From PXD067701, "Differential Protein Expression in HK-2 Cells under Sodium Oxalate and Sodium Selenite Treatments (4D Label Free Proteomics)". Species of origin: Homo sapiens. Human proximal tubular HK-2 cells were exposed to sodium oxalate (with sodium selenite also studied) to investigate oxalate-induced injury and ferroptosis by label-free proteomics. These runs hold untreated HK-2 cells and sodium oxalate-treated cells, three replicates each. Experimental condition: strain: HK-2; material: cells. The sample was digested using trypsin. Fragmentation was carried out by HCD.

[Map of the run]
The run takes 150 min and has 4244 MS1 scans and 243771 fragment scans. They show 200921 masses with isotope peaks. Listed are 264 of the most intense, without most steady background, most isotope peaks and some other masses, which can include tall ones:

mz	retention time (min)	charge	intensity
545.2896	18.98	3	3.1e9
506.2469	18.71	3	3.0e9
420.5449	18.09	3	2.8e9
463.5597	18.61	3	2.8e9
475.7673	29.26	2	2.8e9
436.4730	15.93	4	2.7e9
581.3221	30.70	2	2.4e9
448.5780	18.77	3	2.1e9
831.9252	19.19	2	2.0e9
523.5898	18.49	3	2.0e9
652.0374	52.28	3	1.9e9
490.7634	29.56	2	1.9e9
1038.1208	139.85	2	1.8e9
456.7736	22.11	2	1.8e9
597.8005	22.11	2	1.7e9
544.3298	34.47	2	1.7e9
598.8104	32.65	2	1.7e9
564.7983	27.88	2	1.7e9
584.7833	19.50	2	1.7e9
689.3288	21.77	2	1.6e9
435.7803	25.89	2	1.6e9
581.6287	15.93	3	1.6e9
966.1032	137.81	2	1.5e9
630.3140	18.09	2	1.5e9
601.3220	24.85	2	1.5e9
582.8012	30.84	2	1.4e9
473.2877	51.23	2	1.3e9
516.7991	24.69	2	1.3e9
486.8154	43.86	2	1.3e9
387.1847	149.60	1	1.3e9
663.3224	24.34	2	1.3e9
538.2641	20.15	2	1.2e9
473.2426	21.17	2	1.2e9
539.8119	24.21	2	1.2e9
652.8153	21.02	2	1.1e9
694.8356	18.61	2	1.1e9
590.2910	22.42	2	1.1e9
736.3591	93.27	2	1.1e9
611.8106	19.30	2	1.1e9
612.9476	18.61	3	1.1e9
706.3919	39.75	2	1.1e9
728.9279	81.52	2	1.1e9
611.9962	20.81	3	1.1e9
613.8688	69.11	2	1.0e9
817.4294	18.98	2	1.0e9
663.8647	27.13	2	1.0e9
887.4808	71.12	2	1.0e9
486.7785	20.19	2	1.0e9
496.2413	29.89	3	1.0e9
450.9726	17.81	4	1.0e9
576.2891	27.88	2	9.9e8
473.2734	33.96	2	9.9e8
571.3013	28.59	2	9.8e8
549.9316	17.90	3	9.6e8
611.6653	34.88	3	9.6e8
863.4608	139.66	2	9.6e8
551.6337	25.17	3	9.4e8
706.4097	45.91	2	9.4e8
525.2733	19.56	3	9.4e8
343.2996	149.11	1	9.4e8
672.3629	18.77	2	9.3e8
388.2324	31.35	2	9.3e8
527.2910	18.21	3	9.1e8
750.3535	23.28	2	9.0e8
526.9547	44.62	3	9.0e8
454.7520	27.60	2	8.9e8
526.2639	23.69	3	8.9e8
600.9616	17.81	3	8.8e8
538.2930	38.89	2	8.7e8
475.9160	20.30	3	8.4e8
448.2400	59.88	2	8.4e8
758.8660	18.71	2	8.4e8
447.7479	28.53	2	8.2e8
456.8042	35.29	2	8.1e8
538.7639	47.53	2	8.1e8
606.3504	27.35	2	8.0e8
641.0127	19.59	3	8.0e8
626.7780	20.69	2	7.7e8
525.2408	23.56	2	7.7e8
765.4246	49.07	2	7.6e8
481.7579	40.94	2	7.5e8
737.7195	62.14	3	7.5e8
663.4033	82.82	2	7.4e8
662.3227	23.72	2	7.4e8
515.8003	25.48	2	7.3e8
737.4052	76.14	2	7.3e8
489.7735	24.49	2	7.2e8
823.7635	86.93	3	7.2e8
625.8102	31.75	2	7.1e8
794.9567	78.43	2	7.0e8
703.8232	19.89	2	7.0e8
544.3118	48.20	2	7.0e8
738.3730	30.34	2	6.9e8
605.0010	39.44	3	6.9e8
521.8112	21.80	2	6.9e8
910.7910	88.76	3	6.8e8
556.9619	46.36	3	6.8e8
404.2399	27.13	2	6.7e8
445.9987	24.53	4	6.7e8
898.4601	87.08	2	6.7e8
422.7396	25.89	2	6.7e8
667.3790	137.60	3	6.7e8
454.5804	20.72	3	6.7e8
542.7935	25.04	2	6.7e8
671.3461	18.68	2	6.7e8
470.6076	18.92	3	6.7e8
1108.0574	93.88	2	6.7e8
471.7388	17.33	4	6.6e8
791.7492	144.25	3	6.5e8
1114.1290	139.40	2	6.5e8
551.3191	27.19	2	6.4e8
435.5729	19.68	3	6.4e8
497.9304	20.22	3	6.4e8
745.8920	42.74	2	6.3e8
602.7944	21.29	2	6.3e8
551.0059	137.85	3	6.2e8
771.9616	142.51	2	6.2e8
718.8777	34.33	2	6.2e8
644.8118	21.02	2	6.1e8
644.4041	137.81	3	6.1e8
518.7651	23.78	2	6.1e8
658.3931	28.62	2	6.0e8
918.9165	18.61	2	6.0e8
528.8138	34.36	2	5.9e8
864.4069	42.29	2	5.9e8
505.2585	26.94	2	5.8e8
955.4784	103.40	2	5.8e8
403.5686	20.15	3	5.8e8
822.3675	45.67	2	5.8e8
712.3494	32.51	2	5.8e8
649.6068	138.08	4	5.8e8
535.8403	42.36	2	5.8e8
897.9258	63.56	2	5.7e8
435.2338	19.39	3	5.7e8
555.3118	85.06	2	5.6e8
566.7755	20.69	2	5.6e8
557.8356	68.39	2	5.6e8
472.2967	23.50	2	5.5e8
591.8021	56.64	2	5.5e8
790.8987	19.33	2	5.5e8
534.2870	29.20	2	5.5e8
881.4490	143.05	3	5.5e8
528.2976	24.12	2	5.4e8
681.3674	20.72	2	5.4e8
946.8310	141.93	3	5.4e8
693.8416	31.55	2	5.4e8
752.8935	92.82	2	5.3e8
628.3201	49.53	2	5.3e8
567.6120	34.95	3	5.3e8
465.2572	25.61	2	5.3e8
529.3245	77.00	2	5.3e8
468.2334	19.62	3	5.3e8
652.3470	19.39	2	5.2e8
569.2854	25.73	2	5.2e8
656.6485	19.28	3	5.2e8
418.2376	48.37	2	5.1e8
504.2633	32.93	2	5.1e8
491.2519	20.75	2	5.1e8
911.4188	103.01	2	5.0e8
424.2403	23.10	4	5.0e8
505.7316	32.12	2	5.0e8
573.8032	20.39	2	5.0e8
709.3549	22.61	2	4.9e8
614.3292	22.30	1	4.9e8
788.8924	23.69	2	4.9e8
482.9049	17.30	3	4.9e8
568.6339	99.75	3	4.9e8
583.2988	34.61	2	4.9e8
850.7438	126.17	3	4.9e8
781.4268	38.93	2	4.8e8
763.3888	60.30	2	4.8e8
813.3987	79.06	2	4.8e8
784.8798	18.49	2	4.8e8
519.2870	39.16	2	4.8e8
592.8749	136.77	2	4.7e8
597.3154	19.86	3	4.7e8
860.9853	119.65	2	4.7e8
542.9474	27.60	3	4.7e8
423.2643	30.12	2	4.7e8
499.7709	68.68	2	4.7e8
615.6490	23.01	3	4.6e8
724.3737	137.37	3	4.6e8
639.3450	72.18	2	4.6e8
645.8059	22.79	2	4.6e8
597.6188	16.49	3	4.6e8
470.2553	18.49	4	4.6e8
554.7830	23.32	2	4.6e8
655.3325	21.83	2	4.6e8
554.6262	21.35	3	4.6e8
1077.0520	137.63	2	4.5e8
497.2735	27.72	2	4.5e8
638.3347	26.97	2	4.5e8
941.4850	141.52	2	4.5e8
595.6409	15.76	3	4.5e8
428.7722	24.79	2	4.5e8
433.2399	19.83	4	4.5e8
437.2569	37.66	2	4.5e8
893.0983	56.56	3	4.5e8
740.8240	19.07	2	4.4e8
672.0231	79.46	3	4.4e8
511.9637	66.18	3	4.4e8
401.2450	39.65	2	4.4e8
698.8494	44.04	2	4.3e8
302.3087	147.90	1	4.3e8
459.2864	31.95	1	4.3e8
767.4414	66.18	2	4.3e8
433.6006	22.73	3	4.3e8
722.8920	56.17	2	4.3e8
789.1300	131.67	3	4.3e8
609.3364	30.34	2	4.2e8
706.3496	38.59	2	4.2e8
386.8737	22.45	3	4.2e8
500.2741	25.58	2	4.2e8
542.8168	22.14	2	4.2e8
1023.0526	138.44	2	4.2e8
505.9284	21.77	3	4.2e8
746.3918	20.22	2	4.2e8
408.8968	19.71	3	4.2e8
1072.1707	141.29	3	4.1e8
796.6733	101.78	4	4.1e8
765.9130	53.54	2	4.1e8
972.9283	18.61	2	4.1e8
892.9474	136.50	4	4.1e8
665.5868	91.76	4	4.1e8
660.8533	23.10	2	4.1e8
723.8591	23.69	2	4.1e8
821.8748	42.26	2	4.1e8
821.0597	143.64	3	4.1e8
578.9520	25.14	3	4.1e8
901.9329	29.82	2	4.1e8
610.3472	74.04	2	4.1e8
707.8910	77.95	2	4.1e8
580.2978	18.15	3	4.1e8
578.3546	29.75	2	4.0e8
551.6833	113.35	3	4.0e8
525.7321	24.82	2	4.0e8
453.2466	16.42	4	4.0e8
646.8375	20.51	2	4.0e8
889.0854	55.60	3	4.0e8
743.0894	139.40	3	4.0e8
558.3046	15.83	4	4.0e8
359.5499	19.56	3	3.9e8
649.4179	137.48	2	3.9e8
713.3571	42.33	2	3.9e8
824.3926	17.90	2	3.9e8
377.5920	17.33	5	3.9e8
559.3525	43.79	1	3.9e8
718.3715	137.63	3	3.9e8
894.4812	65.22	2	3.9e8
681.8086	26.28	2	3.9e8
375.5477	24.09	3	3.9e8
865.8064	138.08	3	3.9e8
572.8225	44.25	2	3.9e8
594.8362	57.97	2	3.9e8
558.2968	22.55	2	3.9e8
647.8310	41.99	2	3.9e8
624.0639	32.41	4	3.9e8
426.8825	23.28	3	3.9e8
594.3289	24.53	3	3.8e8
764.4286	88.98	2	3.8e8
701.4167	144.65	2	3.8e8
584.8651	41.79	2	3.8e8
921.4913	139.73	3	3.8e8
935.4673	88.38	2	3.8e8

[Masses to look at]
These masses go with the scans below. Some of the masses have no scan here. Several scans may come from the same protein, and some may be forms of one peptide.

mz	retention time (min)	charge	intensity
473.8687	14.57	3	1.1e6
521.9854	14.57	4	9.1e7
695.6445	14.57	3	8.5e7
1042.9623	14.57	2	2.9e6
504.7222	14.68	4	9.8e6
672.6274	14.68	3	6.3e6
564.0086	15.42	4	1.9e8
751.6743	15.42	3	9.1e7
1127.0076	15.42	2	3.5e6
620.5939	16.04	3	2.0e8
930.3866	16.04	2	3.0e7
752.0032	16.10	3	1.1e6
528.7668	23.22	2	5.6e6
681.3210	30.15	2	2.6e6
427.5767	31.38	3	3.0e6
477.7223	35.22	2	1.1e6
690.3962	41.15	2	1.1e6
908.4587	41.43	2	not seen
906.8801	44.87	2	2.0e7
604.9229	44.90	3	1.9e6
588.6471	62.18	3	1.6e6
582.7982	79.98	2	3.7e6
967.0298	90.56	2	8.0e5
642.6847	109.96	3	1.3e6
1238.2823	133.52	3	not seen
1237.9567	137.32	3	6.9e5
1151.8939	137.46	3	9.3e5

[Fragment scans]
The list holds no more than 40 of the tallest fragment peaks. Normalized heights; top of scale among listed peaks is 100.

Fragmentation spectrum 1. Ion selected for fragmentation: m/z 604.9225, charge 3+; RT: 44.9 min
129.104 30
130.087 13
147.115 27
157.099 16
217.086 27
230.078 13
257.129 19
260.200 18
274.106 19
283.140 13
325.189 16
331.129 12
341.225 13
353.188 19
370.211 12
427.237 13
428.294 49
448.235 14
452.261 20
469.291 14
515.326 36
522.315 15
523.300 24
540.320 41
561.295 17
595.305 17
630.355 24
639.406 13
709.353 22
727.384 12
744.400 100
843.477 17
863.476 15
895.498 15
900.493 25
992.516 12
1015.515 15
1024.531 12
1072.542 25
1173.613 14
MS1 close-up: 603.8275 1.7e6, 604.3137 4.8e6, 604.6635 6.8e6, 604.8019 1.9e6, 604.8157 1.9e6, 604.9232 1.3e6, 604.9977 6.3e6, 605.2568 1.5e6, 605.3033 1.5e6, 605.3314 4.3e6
Fragment annotation: {"y3": 448.235, "y4": 595.305, "y5": 709.353}
Likeliest peptide: C[Carbamidomethyl]PNPTC[Carbamidomethyl]ENMNFSWR (confidence 0.60); anything else (confidence 0.40)
Source protein: RNA-binding protein FUS (FUS, P35637), if the peptide is right

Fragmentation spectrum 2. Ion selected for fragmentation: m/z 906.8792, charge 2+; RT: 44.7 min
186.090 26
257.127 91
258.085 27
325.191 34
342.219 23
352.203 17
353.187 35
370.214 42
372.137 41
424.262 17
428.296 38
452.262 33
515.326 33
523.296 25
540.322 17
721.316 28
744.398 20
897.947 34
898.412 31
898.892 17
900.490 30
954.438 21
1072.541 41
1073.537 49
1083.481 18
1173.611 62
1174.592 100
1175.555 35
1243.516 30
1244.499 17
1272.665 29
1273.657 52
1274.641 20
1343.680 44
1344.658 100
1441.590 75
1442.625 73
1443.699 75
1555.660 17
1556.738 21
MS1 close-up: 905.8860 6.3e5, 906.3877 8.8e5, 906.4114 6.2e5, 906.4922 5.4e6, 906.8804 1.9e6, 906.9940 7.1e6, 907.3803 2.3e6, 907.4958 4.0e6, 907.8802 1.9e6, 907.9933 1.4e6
Fragment annotation: {"y7": 954.438, "y8": 1083.481, "y9": 1243.516, "y11 2+": 721.316, "y12": 1555.660, "b3": 372.137}
Likeliest peptide: C[Carbamidomethyl]PNPTC[Carbamidomethyl]ENMNFSWR (confidence 0.90)
Source protein: RNA-binding protein FUS (FUS, P35637)

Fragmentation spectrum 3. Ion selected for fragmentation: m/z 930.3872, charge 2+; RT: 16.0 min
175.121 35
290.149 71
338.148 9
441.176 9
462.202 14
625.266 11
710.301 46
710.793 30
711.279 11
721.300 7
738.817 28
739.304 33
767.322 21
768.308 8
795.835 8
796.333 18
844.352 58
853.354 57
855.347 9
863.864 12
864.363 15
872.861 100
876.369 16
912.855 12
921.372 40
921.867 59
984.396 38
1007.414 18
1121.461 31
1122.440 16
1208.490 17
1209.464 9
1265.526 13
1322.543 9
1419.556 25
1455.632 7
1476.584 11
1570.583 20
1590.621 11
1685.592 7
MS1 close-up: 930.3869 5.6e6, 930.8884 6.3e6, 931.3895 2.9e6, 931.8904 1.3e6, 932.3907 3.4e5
Fragment annotation: {"y1": 175.121, "y2": 290.149, "y4": 462.202, "y5": 625.266, "y7": 796.333, "y8": 853.354, "y9": 984.396, "y11": 1208.490, "y12": 1265.526, "y13": 1322.543, "y14": 1419.556, "y14 2+": 710.301, "y15": 1476.584, "y15 2+": 738.817, "y16 2+": 767.322, "y17": 1590.621, "y17 2+": 795.835, "y18 2+": 844.352, "y19 2+": 872.861, "b6": 441.176, "b10": 739.304, "b11": 876.369, "b12": 1007.414, "b14": 1121.461, "b18": 1570.583, "y19-H2O 2+": 863.864, "y19-NH3 2+": 864.363, "b10-H2O": 721.300, "precursor-H2O 2+": 921.372, "precursor-NH3 2+": 921.867}
Likeliest peptide: DGPGGGPGGSHMGGNYGDDR (confidence 0.99)
Source protein: RNA-binding protein FUS (FUS, P35637)

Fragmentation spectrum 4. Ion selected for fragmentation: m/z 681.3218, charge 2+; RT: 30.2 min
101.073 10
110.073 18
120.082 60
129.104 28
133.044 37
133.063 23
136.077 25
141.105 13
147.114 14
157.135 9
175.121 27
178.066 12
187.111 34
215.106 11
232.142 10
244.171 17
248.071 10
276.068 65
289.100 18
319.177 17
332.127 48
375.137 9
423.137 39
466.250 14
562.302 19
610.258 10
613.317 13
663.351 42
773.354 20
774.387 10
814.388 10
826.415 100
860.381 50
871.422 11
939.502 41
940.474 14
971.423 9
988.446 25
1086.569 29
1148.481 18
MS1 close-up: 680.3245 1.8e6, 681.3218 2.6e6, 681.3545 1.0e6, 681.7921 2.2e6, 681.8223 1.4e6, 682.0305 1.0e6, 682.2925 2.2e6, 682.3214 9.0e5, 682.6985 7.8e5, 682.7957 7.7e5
Fragment annotation: {"y1": 175.121, "y5": 562.302, "y6": 663.351, "y7": 826.415, "y8": 939.502, "y9": 1086.569, "b2": 276.068, "b3": 423.137, "a2": 248.071, "int(SV)": 187.111, "Imm-F": 120.082, "Imm-C(cam)": 133.044, "Imm-Y": 136.077}
Likeliest peptide: DC[Carbamidomethyl]FIYTSSVNR (confidence 0.99)
Source protein: Coatomer subunit beta' (COPB2, P35606)

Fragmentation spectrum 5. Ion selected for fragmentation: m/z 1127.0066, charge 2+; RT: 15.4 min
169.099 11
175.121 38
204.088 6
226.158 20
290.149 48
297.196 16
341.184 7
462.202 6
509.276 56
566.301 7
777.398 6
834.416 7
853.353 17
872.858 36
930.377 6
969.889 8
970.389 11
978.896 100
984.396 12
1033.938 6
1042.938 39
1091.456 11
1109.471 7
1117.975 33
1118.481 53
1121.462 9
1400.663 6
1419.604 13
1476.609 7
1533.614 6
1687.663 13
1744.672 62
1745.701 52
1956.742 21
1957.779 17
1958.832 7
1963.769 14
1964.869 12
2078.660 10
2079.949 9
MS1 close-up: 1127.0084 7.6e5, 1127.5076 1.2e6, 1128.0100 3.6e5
Compared with scan 3, the neutral mass is about 393.24 Da heavier. Recurring here: scan 3's y1, y2, y4, y8, y9, y15 and y19 2+. Moved by the same mass: scan 3's b6 to 834.416 (b10 here), b12 to 1400.663 (b16 here).
Fragment annotation: {"y1": 175.121, "y2": 290.149, "y4": 462.202, "y8": 853.353, "y9": 984.396, "y10": 1121.462, "y14": 1419.604, "y15": 1476.609, "y16": 1533.614, "y18": 1687.663, "y19 2+": 872.858, "y20 2+": 930.377, "y21 2+": 978.896, "y22 2+": 1042.938, "y23 2+": 1091.456, "b2": 169.099, "b3": 297.196, "b5": 509.276, "b6": 566.301, "b9": 777.398, "b10": 834.416, "b16": 1400.663, "y21-H2O 2+": 969.889, "y21-NH3 2+": 970.389, "y22-H2O 2+": 1033.938, "precursor-H2O 2+": 1117.975, "precursor-NH3 2+": 1118.481, "int(PK)": 226.158, "int(KPD)": 341.184}
Likeliest peptide: APKPDGPGGGPGGSHMGGNYGDDR (confidence 0.99)
Source protein: RNA-binding protein FUS (FUS, P35637)

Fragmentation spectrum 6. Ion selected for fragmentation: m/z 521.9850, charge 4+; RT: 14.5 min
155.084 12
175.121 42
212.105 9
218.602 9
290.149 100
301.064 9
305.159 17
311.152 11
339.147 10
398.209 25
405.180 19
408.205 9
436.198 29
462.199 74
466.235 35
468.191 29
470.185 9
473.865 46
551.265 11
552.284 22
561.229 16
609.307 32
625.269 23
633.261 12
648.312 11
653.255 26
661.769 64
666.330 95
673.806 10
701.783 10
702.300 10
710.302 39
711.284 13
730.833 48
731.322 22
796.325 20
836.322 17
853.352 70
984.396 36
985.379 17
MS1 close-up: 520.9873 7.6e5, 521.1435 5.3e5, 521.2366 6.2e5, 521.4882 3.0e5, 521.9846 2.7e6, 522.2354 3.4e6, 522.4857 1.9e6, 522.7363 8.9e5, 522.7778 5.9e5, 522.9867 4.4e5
Against scan 5, this peptide measures about 168.09 Da lighter. Shared peaks include that scan's y1, y2, y4, y8 and y9. Shifted by that mass: scan 5's b6 to 398.209 (b4 here), b9 to 609.307 (b7 here), b10 to 666.330 (b8 here).
Fragment annotation: {"y1": 175.121, "y2": 290.149, "y3": 405.180, "y4": 462.199, "y5": 625.269, "y7": 796.325, "y8": 853.352, "y9": 984.396, "y10 2+": 561.229, "y12 2+": 633.261, "y13 2+": 661.769, "y14 2+": 710.302, "y14 3+": 473.865, "b4": 398.209, "b6": 552.284, "b7": 609.307, "b7 2+": 305.159, "b8": 666.330, "b13 2+": 551.265, "b16 2+": 673.806, "b17 2+": 730.833, "y8-NH3": 836.322, "y13-NH3 2+": 653.255, "y14-NH3 2+": 701.783, "b8-H2O": 648.312, "int(GP)": 155.084, "int(GPG)": 212.105, "int(GGSH)": 339.147, "int(PGGSH)": 436.198}
Likeliest peptide: KPDGPGGGPGGSHMGGNYGDDR (confidence 0.99)
Source protein: RNA-binding protein FUS (FUS, P35637)

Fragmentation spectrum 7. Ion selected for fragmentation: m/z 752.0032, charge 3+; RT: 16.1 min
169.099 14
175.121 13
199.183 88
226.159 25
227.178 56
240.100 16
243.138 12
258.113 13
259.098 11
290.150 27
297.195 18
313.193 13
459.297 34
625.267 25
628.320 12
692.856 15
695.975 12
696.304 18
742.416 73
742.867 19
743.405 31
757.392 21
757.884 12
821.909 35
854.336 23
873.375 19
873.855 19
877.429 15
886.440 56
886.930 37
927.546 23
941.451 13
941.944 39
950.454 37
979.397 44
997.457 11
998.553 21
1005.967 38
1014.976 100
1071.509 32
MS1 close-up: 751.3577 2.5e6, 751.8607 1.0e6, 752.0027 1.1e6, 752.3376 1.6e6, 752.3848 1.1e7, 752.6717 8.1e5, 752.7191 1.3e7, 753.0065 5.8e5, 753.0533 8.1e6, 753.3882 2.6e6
Relative to scan 5, this peptide measures about 0.99 Da heavier. The peaks in common include scan 5's b2, b3, y1 and y2. Moved by the same mass, divided by the ion's charge: that scan's y8 to 854.336, y21 2+ to 979.397.
Fragment annotation: {"y1": 175.121, "y2": 290.150, "y5": 625.267, "y8": 854.336, "y21 2+": 979.397, "b2": 169.099, "b3": 297.195}
Likeliest peptide: APKPDGPGGGPGGSHMGGN[Deamidated]YGDDR (confidence 0.85); anything else (confidence 0.15)
Source protein: RNA-binding protein FUS (FUS, P35637)

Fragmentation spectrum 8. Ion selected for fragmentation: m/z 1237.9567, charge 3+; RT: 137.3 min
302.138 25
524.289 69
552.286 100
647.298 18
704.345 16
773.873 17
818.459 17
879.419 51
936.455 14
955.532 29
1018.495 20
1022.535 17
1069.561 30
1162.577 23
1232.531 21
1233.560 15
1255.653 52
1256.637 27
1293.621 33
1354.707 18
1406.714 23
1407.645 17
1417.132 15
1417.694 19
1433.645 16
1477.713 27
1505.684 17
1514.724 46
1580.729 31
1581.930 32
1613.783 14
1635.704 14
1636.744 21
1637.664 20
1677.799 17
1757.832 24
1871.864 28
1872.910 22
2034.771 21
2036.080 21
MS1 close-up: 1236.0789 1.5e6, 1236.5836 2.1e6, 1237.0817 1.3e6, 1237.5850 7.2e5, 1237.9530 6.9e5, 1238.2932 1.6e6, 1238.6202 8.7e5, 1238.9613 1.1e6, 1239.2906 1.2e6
Fragment annotation: {"y7": 818.459, "y8": 955.532, "y9": 1069.561, "y10": 1255.653, "y11": 1354.707, "y12": 1514.724, "y13": 1613.783, "y15": 1757.832, "y16 2+": 936.455, "b3": 302.138, "b5": 552.286, "b8": 879.419, "b11 2+": 647.298, "b13": 1477.713, "b15": 1677.799, "b14-H2O 2+": 773.873}
Likeliest peptide: SVDLHPTEPWMLASLYNGSVC[Carbamidomethyl]VWNHETQTLVK (confidence 0.90)
Source protein: Coatomer subunit beta' (COPB2, P35606)

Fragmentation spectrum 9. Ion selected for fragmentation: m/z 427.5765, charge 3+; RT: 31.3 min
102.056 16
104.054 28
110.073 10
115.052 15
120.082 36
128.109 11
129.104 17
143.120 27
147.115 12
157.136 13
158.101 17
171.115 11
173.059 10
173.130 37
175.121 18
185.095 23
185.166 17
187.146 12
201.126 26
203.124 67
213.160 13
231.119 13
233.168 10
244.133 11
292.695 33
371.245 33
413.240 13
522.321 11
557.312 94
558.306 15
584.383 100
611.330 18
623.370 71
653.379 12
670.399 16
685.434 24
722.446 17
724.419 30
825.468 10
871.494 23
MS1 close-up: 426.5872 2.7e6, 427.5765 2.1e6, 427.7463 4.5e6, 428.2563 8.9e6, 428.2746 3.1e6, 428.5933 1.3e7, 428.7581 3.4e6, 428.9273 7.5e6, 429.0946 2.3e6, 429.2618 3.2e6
Fragment annotation: {"y1": 175.121, "y5": 611.330, "y6": 724.419, "y7": 825.468, "y7 2+": 413.240, "b2": 115.052, "Imm-E": 102.056, "Imm-H": 110.073}
Likeliest peptide: GGEIVTIAHLDR (confidence 0.85); anything else (confidence 0.15)
Source protein: Coatomer subunit beta' (COPB2, P35606)

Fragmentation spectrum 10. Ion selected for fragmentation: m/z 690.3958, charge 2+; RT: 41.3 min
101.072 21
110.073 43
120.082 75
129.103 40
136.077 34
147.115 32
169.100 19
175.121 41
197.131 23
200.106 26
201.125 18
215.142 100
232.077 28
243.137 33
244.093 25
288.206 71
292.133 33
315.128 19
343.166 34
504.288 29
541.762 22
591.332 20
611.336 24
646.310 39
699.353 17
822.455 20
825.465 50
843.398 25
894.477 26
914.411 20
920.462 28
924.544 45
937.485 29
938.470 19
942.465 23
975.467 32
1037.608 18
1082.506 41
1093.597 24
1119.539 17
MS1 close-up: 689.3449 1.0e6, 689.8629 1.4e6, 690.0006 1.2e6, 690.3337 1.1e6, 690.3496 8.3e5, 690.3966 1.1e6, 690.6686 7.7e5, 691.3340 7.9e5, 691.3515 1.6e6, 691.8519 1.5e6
Against scan 9, this peptide measures about 99.07 Da heavier. Recurring here: scan 9's y1, y5 and y7.
Fragment annotation: {"y1": 175.121, "y5": 611.336, "y7": 825.465, "y8": 924.544, "y9": 1037.608, "b4": 343.166, "a2": 129.103, "Imm-H": 110.073}
Likeliest peptide: VGGEIVTIAHLDR (confidence 0.90)
Source protein: Coatomer subunit beta' (COPB2, P35606)

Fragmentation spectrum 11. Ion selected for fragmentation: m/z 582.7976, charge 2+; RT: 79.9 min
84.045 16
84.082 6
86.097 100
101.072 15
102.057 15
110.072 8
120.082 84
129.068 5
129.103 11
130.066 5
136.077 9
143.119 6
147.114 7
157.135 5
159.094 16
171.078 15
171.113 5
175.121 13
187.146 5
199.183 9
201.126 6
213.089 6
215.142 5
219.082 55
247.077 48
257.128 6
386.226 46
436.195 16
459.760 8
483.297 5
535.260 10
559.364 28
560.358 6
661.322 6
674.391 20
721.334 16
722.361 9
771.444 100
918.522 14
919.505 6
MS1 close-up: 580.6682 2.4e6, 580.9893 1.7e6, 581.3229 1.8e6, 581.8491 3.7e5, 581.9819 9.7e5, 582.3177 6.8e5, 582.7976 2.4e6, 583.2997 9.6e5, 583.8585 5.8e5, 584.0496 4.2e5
Fragment annotation: {"y1": 175.121, "y5": 559.364, "y6": 674.391, "y7": 771.444, "y7 2+": 386.226, "y8": 918.522, "y8 2+": 459.760, "b2": 247.077, "a2": 219.082, "int(SL)": 201.126, "int(PD)": 213.089, "Imm-L/I": 86.097, "Imm-F": 120.082}
Likeliest peptide: DMFPDASLIR (confidence 0.99)
Source protein: ATP-dependent RNA helicase SUPV3L1, mitochondrial (SUPV3L1, Q8IYB8)

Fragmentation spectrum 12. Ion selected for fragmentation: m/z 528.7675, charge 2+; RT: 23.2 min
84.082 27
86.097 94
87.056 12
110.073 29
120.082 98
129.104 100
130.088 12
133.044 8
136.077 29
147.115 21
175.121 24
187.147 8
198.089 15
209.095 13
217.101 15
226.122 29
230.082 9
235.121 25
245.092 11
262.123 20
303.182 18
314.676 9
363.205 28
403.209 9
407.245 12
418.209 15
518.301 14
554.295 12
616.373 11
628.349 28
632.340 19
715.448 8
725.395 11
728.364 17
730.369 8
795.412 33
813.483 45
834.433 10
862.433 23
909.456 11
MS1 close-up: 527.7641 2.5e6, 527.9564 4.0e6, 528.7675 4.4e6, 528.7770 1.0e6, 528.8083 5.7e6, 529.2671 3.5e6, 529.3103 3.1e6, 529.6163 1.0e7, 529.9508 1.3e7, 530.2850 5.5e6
Fragment annotation: {"y1": 175.121, "y4": 518.301, "y5": 632.340, "y6": 795.412, "y7": 909.456, "b2": 262.123, "b2-NH3": 245.092, "Imm-L/I": 86.097, "Imm-N": 87.056, "Imm-F": 120.082, "Imm-Y": 136.077}
Likeliest peptide: FNYNTLER (confidence 0.99)
Source protein: Coatomer subunit beta' (COPB2, P35606)

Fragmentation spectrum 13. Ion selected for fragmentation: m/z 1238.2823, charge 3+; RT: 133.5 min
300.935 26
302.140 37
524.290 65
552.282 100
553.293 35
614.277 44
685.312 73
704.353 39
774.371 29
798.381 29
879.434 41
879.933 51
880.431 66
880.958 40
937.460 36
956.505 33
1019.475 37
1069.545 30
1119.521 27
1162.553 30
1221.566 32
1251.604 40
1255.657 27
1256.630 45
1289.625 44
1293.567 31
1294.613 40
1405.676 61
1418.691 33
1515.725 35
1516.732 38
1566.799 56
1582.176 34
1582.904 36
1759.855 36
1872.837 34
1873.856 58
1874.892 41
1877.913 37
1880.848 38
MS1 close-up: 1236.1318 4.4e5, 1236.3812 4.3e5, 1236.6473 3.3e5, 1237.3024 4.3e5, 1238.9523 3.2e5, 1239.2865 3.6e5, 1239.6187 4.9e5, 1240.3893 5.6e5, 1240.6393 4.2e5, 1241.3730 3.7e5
Compared with scan 8, the neutral mass is about 0.98 Da heavier. The peaks in common include scan 8's b3, b5 and b8. Shifted by that mass: scan 8's y8 to 956.505, y10 to 1256.630, y12 to 1515.725.
Fragment annotation: {"y8": 956.505, "y10": 1256.630, "y12": 1515.725, "y15 2+": 879.933, "b3": 302.140, "b5": 552.282, "b8": 879.434, "b10": 1162.553, "y15 2+ isotope": 880.431, "y12 isotope": 1516.732}
Likeliest peptide: SVDLHPTEPWMLASLYNGSVC[Carbamidomethyl]VWNHETQ[Deamidated]TLVK (confidence 0.60); SVDLHPTEPWMLASLYNGSVC[Carbamidomethyl]VWN[Deamidated]HETQTLVK (confidence 0.15); anything else (confidence 0.25)
Same sequence; the site is what is uncertain.
Source protein: Coatomer subunit beta' (COPB2, P35606), if the peptide is right

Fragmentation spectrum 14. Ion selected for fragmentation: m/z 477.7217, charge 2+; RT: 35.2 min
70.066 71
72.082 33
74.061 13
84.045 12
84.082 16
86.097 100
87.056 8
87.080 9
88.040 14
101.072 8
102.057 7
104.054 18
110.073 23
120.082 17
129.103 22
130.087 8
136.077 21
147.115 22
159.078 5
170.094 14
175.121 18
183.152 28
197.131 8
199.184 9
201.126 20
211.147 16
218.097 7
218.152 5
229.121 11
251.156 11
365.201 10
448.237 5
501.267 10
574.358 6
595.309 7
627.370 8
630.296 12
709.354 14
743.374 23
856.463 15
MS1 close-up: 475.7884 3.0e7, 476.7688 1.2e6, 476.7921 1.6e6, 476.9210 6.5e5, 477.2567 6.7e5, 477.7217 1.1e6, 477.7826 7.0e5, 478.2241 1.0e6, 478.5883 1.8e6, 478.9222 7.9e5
Fragment annotation: {"y1": 175.121, "y3": 448.237, "y4": 595.309, "y5": 709.354, "a1": 87.056, "a2": 218.097, "Imm-M": 104.054, "Imm-F": 120.082}
Likeliest peptide: NMNFSWR (confidence 0.75); anything else (confidence 0.25)
Source protein: RNA-binding protein FUS (FUS, P35637), if the peptide is right

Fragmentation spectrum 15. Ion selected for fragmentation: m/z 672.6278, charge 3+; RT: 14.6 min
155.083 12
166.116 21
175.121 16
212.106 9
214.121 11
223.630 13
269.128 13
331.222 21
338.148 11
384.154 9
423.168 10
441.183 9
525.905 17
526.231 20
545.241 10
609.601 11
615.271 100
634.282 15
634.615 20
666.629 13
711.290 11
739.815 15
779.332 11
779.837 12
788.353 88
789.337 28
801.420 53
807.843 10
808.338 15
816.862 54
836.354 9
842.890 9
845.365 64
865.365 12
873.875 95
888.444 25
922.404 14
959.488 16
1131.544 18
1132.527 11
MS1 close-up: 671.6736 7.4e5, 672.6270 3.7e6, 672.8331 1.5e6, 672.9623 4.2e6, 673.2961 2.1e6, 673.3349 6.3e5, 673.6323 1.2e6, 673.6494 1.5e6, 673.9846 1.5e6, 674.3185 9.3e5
Against scan 3, this peptide measures about 156.10 Da heavier. Shared peaks include that scan's b6 and y1. Shifted by that mass, divided by the ion's charge: scan 3's y14 2+ to 788.353 (y15 2+ here), y15 2+ to 816.862 (y16 2+ here), y16 2+ to 845.365 (y17 2+ here), y17 2+ to 873.875 (y18 2+ here), y18 2+ to 922.404 (y19 2+ here).
Fragment annotation: {"y1": 175.121, "y2": 331.222, "y2 2+": 166.116, "y3 2+": 223.630, "y13 2+": 711.290, "y14 2+": 739.815, "y15 2+": 788.353, "y16 2+": 816.862, "y17 2+": 845.365, "y18 2+": 873.875, "y19 2+": 922.404, "y19 3+": 615.271, "y20 3+": 634.282, "b5": 384.154, "b6": 441.183, "y15-H2O 2+": 779.332, "y15-NH3 2+": 779.837, "y16-H2O 2+": 807.843, "y16-NH3 2+": 808.338, "y17-H2O 2+": 836.354, "y18-NH3 2+": 865.365, "b6-H2O": 423.168, "precursor-H2O 3+": 666.629, "int(GP)": 155.083, "int(GPG)": 212.106, "int(GPGG)": 269.128, "y20 3+ isotope": 634.615}
Likeliest peptide: DGPGGGPGGSHMGGNYGDDRR (confidence 0.99)
Source protein: RNA-binding protein FUS (FUS, P35637)

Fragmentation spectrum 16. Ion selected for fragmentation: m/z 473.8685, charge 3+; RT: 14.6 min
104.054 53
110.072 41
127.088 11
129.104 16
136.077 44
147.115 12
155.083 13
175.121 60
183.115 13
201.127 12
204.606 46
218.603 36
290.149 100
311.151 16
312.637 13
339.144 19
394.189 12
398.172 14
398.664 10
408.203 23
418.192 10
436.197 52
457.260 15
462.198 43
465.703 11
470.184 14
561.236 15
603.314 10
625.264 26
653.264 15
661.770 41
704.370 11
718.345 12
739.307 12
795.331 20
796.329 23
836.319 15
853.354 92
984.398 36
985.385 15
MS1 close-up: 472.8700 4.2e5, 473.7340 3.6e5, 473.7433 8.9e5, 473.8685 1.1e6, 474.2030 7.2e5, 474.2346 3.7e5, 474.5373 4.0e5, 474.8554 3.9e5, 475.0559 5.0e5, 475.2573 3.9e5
Against scan 3, this peptide measures about 440.18 Da lighter. Recurring here: scan 3's y1, y2, y4, y5, y7, y8 and y9. Moved by the same mass: that scan's b11 to 436.197 (b5 here).
Fragment annotation: {"y1": 175.121, "y2": 290.149, "y4": 462.198, "y5": 625.264, "y6": 739.307, "y7": 796.329, "y7 2+": 398.664, "y8": 853.354, "y9": 984.398, "y10 2+": 561.236, "y13 2+": 661.770, "b2": 155.083, "b5": 436.197, "b5 2+": 218.603, "b7 2+": 312.637, "b9": 795.331, "b9 2+": 398.172, "y8-NH3": 836.319, "y13-NH3 2+": 653.264, "b5-H2O": 418.192, "a2": 127.088, "a5": 408.203, "int(GGSH)": 339.144, "Imm-M": 104.054, "Imm-H": 110.072, "Imm-Y": 136.077}
Likeliest peptide: PGGSHMGGNYGDDR (confidence 0.99)
Source protein: RNA-binding protein FUS (FUS, P35637)

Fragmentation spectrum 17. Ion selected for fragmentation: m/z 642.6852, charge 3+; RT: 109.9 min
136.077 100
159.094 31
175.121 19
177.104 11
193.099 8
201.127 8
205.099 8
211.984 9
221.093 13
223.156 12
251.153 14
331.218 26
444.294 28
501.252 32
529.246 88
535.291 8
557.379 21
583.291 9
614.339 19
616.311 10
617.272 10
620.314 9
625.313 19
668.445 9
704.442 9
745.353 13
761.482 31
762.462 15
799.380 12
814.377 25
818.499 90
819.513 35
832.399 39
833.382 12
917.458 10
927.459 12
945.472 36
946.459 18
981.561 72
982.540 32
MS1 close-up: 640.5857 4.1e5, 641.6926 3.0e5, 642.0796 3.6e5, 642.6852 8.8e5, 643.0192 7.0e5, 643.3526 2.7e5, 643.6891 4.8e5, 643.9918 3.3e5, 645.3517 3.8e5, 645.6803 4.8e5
Fragment annotation: {"y1": 175.121, "y4": 444.294, "y5": 557.379, "y6": 704.442, "y8": 818.499, "y9": 981.561, "b6": 616.311, "b7": 745.353, "b8": 832.399, "b9": 945.472, "b11 2+": 583.291, "b8-H2O": 814.377, "b9-H2O": 927.459, "int(FG-CO)": 177.104, "int(YG-CO)": 193.099, "int(FG)": 205.099, "int(YG)": 221.093, "Imm-Y": 136.077}
Likeliest peptide: KPDFGAESIYGGFLLGVR (confidence 0.99)
Source protein: Coatomer subunit beta' (COPB2, P35606)

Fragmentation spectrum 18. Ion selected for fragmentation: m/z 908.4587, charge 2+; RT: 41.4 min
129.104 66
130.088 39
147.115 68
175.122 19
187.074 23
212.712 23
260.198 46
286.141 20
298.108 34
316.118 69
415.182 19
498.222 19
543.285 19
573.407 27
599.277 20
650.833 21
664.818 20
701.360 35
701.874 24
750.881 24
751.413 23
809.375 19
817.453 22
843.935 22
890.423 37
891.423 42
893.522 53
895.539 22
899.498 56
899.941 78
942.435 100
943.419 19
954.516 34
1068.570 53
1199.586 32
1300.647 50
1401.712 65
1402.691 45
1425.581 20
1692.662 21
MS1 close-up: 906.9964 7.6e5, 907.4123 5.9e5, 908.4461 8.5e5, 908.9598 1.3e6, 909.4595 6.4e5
Fragment annotation: {"y1": 147.115, "y2": 260.198, "y5": 573.407, "y7": 817.453, "y8": 954.516, "y9": 1068.570, "y10": 1199.586, "y11": 1300.647, "y11 2+": 650.833, "y12": 1401.712, "y12 2+": 701.360, "y13 2+": 750.881, "y15 2+": 843.935, "b2": 187.074, "b3": 316.118, "b4": 415.182, "y1-H2O": 129.104, "y1-NH3": 130.088, "b3-H2O": 298.108, "b5-H2O": 498.222, "b6-H2O": 599.277, "b13-H2O": 1425.581, "precursor-NH3 2+": 899.941, "int(GEV)": 286.141}
Likeliest peptide: EGEVTTMNHEDLSLLK (confidence 0.99)
Source protein: ATP-dependent RNA helicase SUPV3L1, mitochondrial (SUPV3L1, Q8IYB8)

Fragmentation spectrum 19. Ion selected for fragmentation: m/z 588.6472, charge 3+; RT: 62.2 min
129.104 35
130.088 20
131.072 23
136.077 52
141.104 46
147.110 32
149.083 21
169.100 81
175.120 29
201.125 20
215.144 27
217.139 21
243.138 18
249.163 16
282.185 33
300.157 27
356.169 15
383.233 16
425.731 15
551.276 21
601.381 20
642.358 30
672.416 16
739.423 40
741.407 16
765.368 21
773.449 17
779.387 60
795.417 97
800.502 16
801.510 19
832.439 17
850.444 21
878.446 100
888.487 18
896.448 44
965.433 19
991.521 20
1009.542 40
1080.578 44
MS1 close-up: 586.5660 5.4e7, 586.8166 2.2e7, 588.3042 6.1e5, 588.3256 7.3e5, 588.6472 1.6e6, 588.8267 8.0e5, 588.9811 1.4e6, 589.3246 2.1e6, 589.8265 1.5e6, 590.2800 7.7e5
Fragment annotation: {"y1": 147.110, "y7": 779.387, "y1-NH3": 130.088}
Likeliest peptide: RIEFHISTDMPAAFK with an M+1 precursor (confidence 0.25); SQRWQSLLNFNSQR (confidence 0.15); anything else (confidence 0.60)
Different peptides fit this precursor.
Source protein: RNA-binding region-containing protein 3 (RNPC3, Q96LT9), if the peptide is right

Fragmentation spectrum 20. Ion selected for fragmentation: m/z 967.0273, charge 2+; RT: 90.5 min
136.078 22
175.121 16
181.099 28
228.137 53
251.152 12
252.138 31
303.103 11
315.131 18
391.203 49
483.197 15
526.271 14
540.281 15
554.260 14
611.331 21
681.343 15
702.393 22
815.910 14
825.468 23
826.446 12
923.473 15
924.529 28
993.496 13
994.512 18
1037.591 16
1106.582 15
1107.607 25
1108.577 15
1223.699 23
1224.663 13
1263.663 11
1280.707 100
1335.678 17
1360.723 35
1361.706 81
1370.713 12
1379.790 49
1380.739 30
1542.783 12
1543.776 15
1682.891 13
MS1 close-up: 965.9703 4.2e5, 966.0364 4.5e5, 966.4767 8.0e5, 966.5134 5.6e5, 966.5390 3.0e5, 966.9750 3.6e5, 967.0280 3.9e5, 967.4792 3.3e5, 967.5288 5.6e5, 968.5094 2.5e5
Against scan 10, the neutral mass is about 553.26 Da heavier. The peaks in common include scan 10's y1, y5, y7, y8 and y9.
Fragment annotation: {"y1": 175.121, "y4": 540.281, "y5": 611.331, "y7": 825.468, "y8": 924.529, "y9": 1037.591, "y11": 1223.699, "y12": 1280.707, "y13": 1379.790, "b2": 228.137, "b3": 391.203, "b4": 554.260, "b10": 1108.577, "y12-NH3": 1263.663, "a4": 526.271, "int(HL)": 251.152, "Imm-Y": 136.078}
Likeliest peptide: LNYYVGGEIVTIAHLDR (confidence 0.99)
Source protein: Coatomer subunit beta' (COPB2, P35606)

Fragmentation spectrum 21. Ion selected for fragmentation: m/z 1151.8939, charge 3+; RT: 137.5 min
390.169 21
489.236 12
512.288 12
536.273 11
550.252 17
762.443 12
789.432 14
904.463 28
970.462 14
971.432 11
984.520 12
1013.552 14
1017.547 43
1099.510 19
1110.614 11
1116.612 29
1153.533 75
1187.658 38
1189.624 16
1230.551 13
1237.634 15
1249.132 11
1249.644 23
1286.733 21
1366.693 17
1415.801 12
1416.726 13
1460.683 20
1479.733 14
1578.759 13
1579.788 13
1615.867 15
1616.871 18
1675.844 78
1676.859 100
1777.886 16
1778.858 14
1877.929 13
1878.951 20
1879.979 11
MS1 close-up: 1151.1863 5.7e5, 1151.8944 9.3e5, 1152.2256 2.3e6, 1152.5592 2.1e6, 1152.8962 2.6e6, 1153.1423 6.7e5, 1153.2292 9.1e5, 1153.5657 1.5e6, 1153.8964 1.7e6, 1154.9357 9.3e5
Fragment annotation: {"y6": 789.432, "y7": 904.463, "y8": 1017.547, "y9": 1116.612, "y10": 1187.658, "y11": 1286.733, "b9": 970.462, "b10": 1099.510, "b10 2+": 550.252, "b11": 1230.551, "int(PYE)": 390.169, "int(PYEV)": 489.236}
Likeliest peptide: QASHVSC[Carbamidomethyl]TVEMC[Carbamidomethyl]SVTTPYEVAVIDEIQMIR (confidence 0.90)
Source protein: ATP-dependent RNA helicase SUPV3L1, mitochondrial (SUPV3L1, Q8IYB8)

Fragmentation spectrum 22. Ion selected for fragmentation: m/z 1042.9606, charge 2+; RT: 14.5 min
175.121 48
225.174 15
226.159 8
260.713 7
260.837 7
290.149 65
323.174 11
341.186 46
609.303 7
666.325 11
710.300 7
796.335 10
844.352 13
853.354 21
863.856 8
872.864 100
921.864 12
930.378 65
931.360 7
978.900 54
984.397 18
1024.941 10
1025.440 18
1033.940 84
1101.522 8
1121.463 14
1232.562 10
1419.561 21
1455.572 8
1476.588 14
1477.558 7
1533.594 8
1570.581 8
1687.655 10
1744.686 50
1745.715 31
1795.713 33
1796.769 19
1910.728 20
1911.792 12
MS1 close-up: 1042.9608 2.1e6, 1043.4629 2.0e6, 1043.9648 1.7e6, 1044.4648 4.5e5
The same neutral mass as scan 6, at another charge and at about the same time. The peaks in common include that scan's b7, b8, y1, y2, y7, y8, y9 and y14 2+.
Fragment annotation: {"y1": 175.121, "y2": 290.149, "y7": 796.335, "y8": 853.354, "y9": 984.397, "y10": 1121.463, "y14": 1419.561, "y14 2+": 710.300, "y15": 1476.588, "y16": 1533.594, "y18": 1687.655, "y18 2+": 844.352, "y19": 1744.686, "y19 2+": 872.864, "y20 2+": 930.378, "y21 2+": 978.900, "b2": 226.159, "b3": 341.186, "b7": 609.303, "b8": 666.325, "b13": 1101.522, "b14": 1232.562, "b20": 1795.713, "y19-H2O 2+": 863.856, "y20-NH3 2+": 921.864, "b3-H2O": 323.174, "precursor-H2O 2+": 1033.940}
Likeliest peptide: KPDGPGGGPGGSHMGGNYGDDR (confidence 0.99)
Source protein: RNA-binding protein FUS (FUS, P35637)

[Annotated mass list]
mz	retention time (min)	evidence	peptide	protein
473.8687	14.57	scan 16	PGGSHMGGNYGDDR	FUS
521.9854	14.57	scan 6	KPDGPGGGPGGSHMGGNYGDDR	FUS
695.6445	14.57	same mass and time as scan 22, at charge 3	KPDGPGGGPGGSHMGGNYGDDR	FUS
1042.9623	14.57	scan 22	KPDGPGGGPGGSHMGGNYGDDR	FUS
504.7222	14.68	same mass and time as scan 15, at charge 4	DGPGGGPGGSHMGGNYGDDRR	FUS
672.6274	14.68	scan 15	DGPGGGPGGSHMGGNYGDDRR	FUS
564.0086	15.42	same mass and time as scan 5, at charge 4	APKPDGPGGGPGGSHMGGNYGDDR	FUS
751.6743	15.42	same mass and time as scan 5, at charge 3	APKPDGPGGGPGGSHMGGNYGDDR	FUS
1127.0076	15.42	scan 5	APKPDGPGGGPGGSHMGGNYGDDR	FUS
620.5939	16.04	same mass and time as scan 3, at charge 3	DGPGGGPGGSHMGGNYGDDR	FUS
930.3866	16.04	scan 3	DGPGGGPGGSHMGGNYGDDR	FUS
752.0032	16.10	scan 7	APKPDGPGGGPGGSHMGGN[Deamidated]YGDDR	FUS
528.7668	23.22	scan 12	FNYNTLER	COPB2
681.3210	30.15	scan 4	DC[Carbamidomethyl]FIYTSSVNR	COPB2
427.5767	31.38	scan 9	GGEIVTIAHLDR	COPB2
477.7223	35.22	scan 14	NMNFSWR (uncertain)	FUS, if the peptide is right
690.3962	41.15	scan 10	VGGEIVTIAHLDR	COPB2
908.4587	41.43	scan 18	EGEVTTMNHEDLSLLK	SUPV3L1
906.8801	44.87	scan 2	C[Carbamidomethyl]PNPTC[Carbamidomethyl]ENMNFSWR	FUS
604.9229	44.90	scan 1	C[Carbamidomethyl]PNPTC[Carbamidomethyl]ENMNFSWR (uncertain)	FUS, if the peptide is right
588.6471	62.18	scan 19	RIEFHISTDMPAAFK with an M+1 precursor (only a guess)	RNPC3, if the peptide is right
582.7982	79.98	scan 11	DMFPDASLIR	SUPV3L1
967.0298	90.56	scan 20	LNYYVGGEIVTIAHLDR	COPB2
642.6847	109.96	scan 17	KPDFGAESIYGGFLLGVR	COPB2
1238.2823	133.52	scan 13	SVDLHPTEPWMLASLYNGSVC[Carbamidomethyl]VWNHETQ[Deamidated]TLVK (uncertain)	COPB2, if the peptide is right
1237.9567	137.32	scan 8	SVDLHPTEPWMLASLYNGSVC[Carbamidomethyl]VWNHETQTLVK	COPB2
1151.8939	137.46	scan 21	QASHVSC[Carbamidomethyl]TVEMC[Carbamidomethyl]SVTTPYEVAVIDEIQMIR	SUPV3L1

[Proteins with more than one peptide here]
- Scans 2, 3, 5, 6, 7, 15, 16 and 22: 6 peptides of RNA-binding protein FUS (FUS, P35637). These scans cover residues 428-441 and 449-473 of its 526 residues. Scans 1 and 14 may belong here too.
- Scans 4, 8, 9, 10, 12, 17 and 20: 7 peptides of Coatomer subunit beta' (COPB2, P35606). These scans cover residues 20-51, 84-91, 425-442 and 532-559 of its 906 residues. Scan 13 may belong here too.
- Scans 11, 18 and 21: 3 peptides of ATP-dependent RNA helicase SUPV3L1, mitochondrial (SUPV3L1, Q8IYB8). These scans cover residues 268-297, 480-495 and 647-656 of its 786 residues.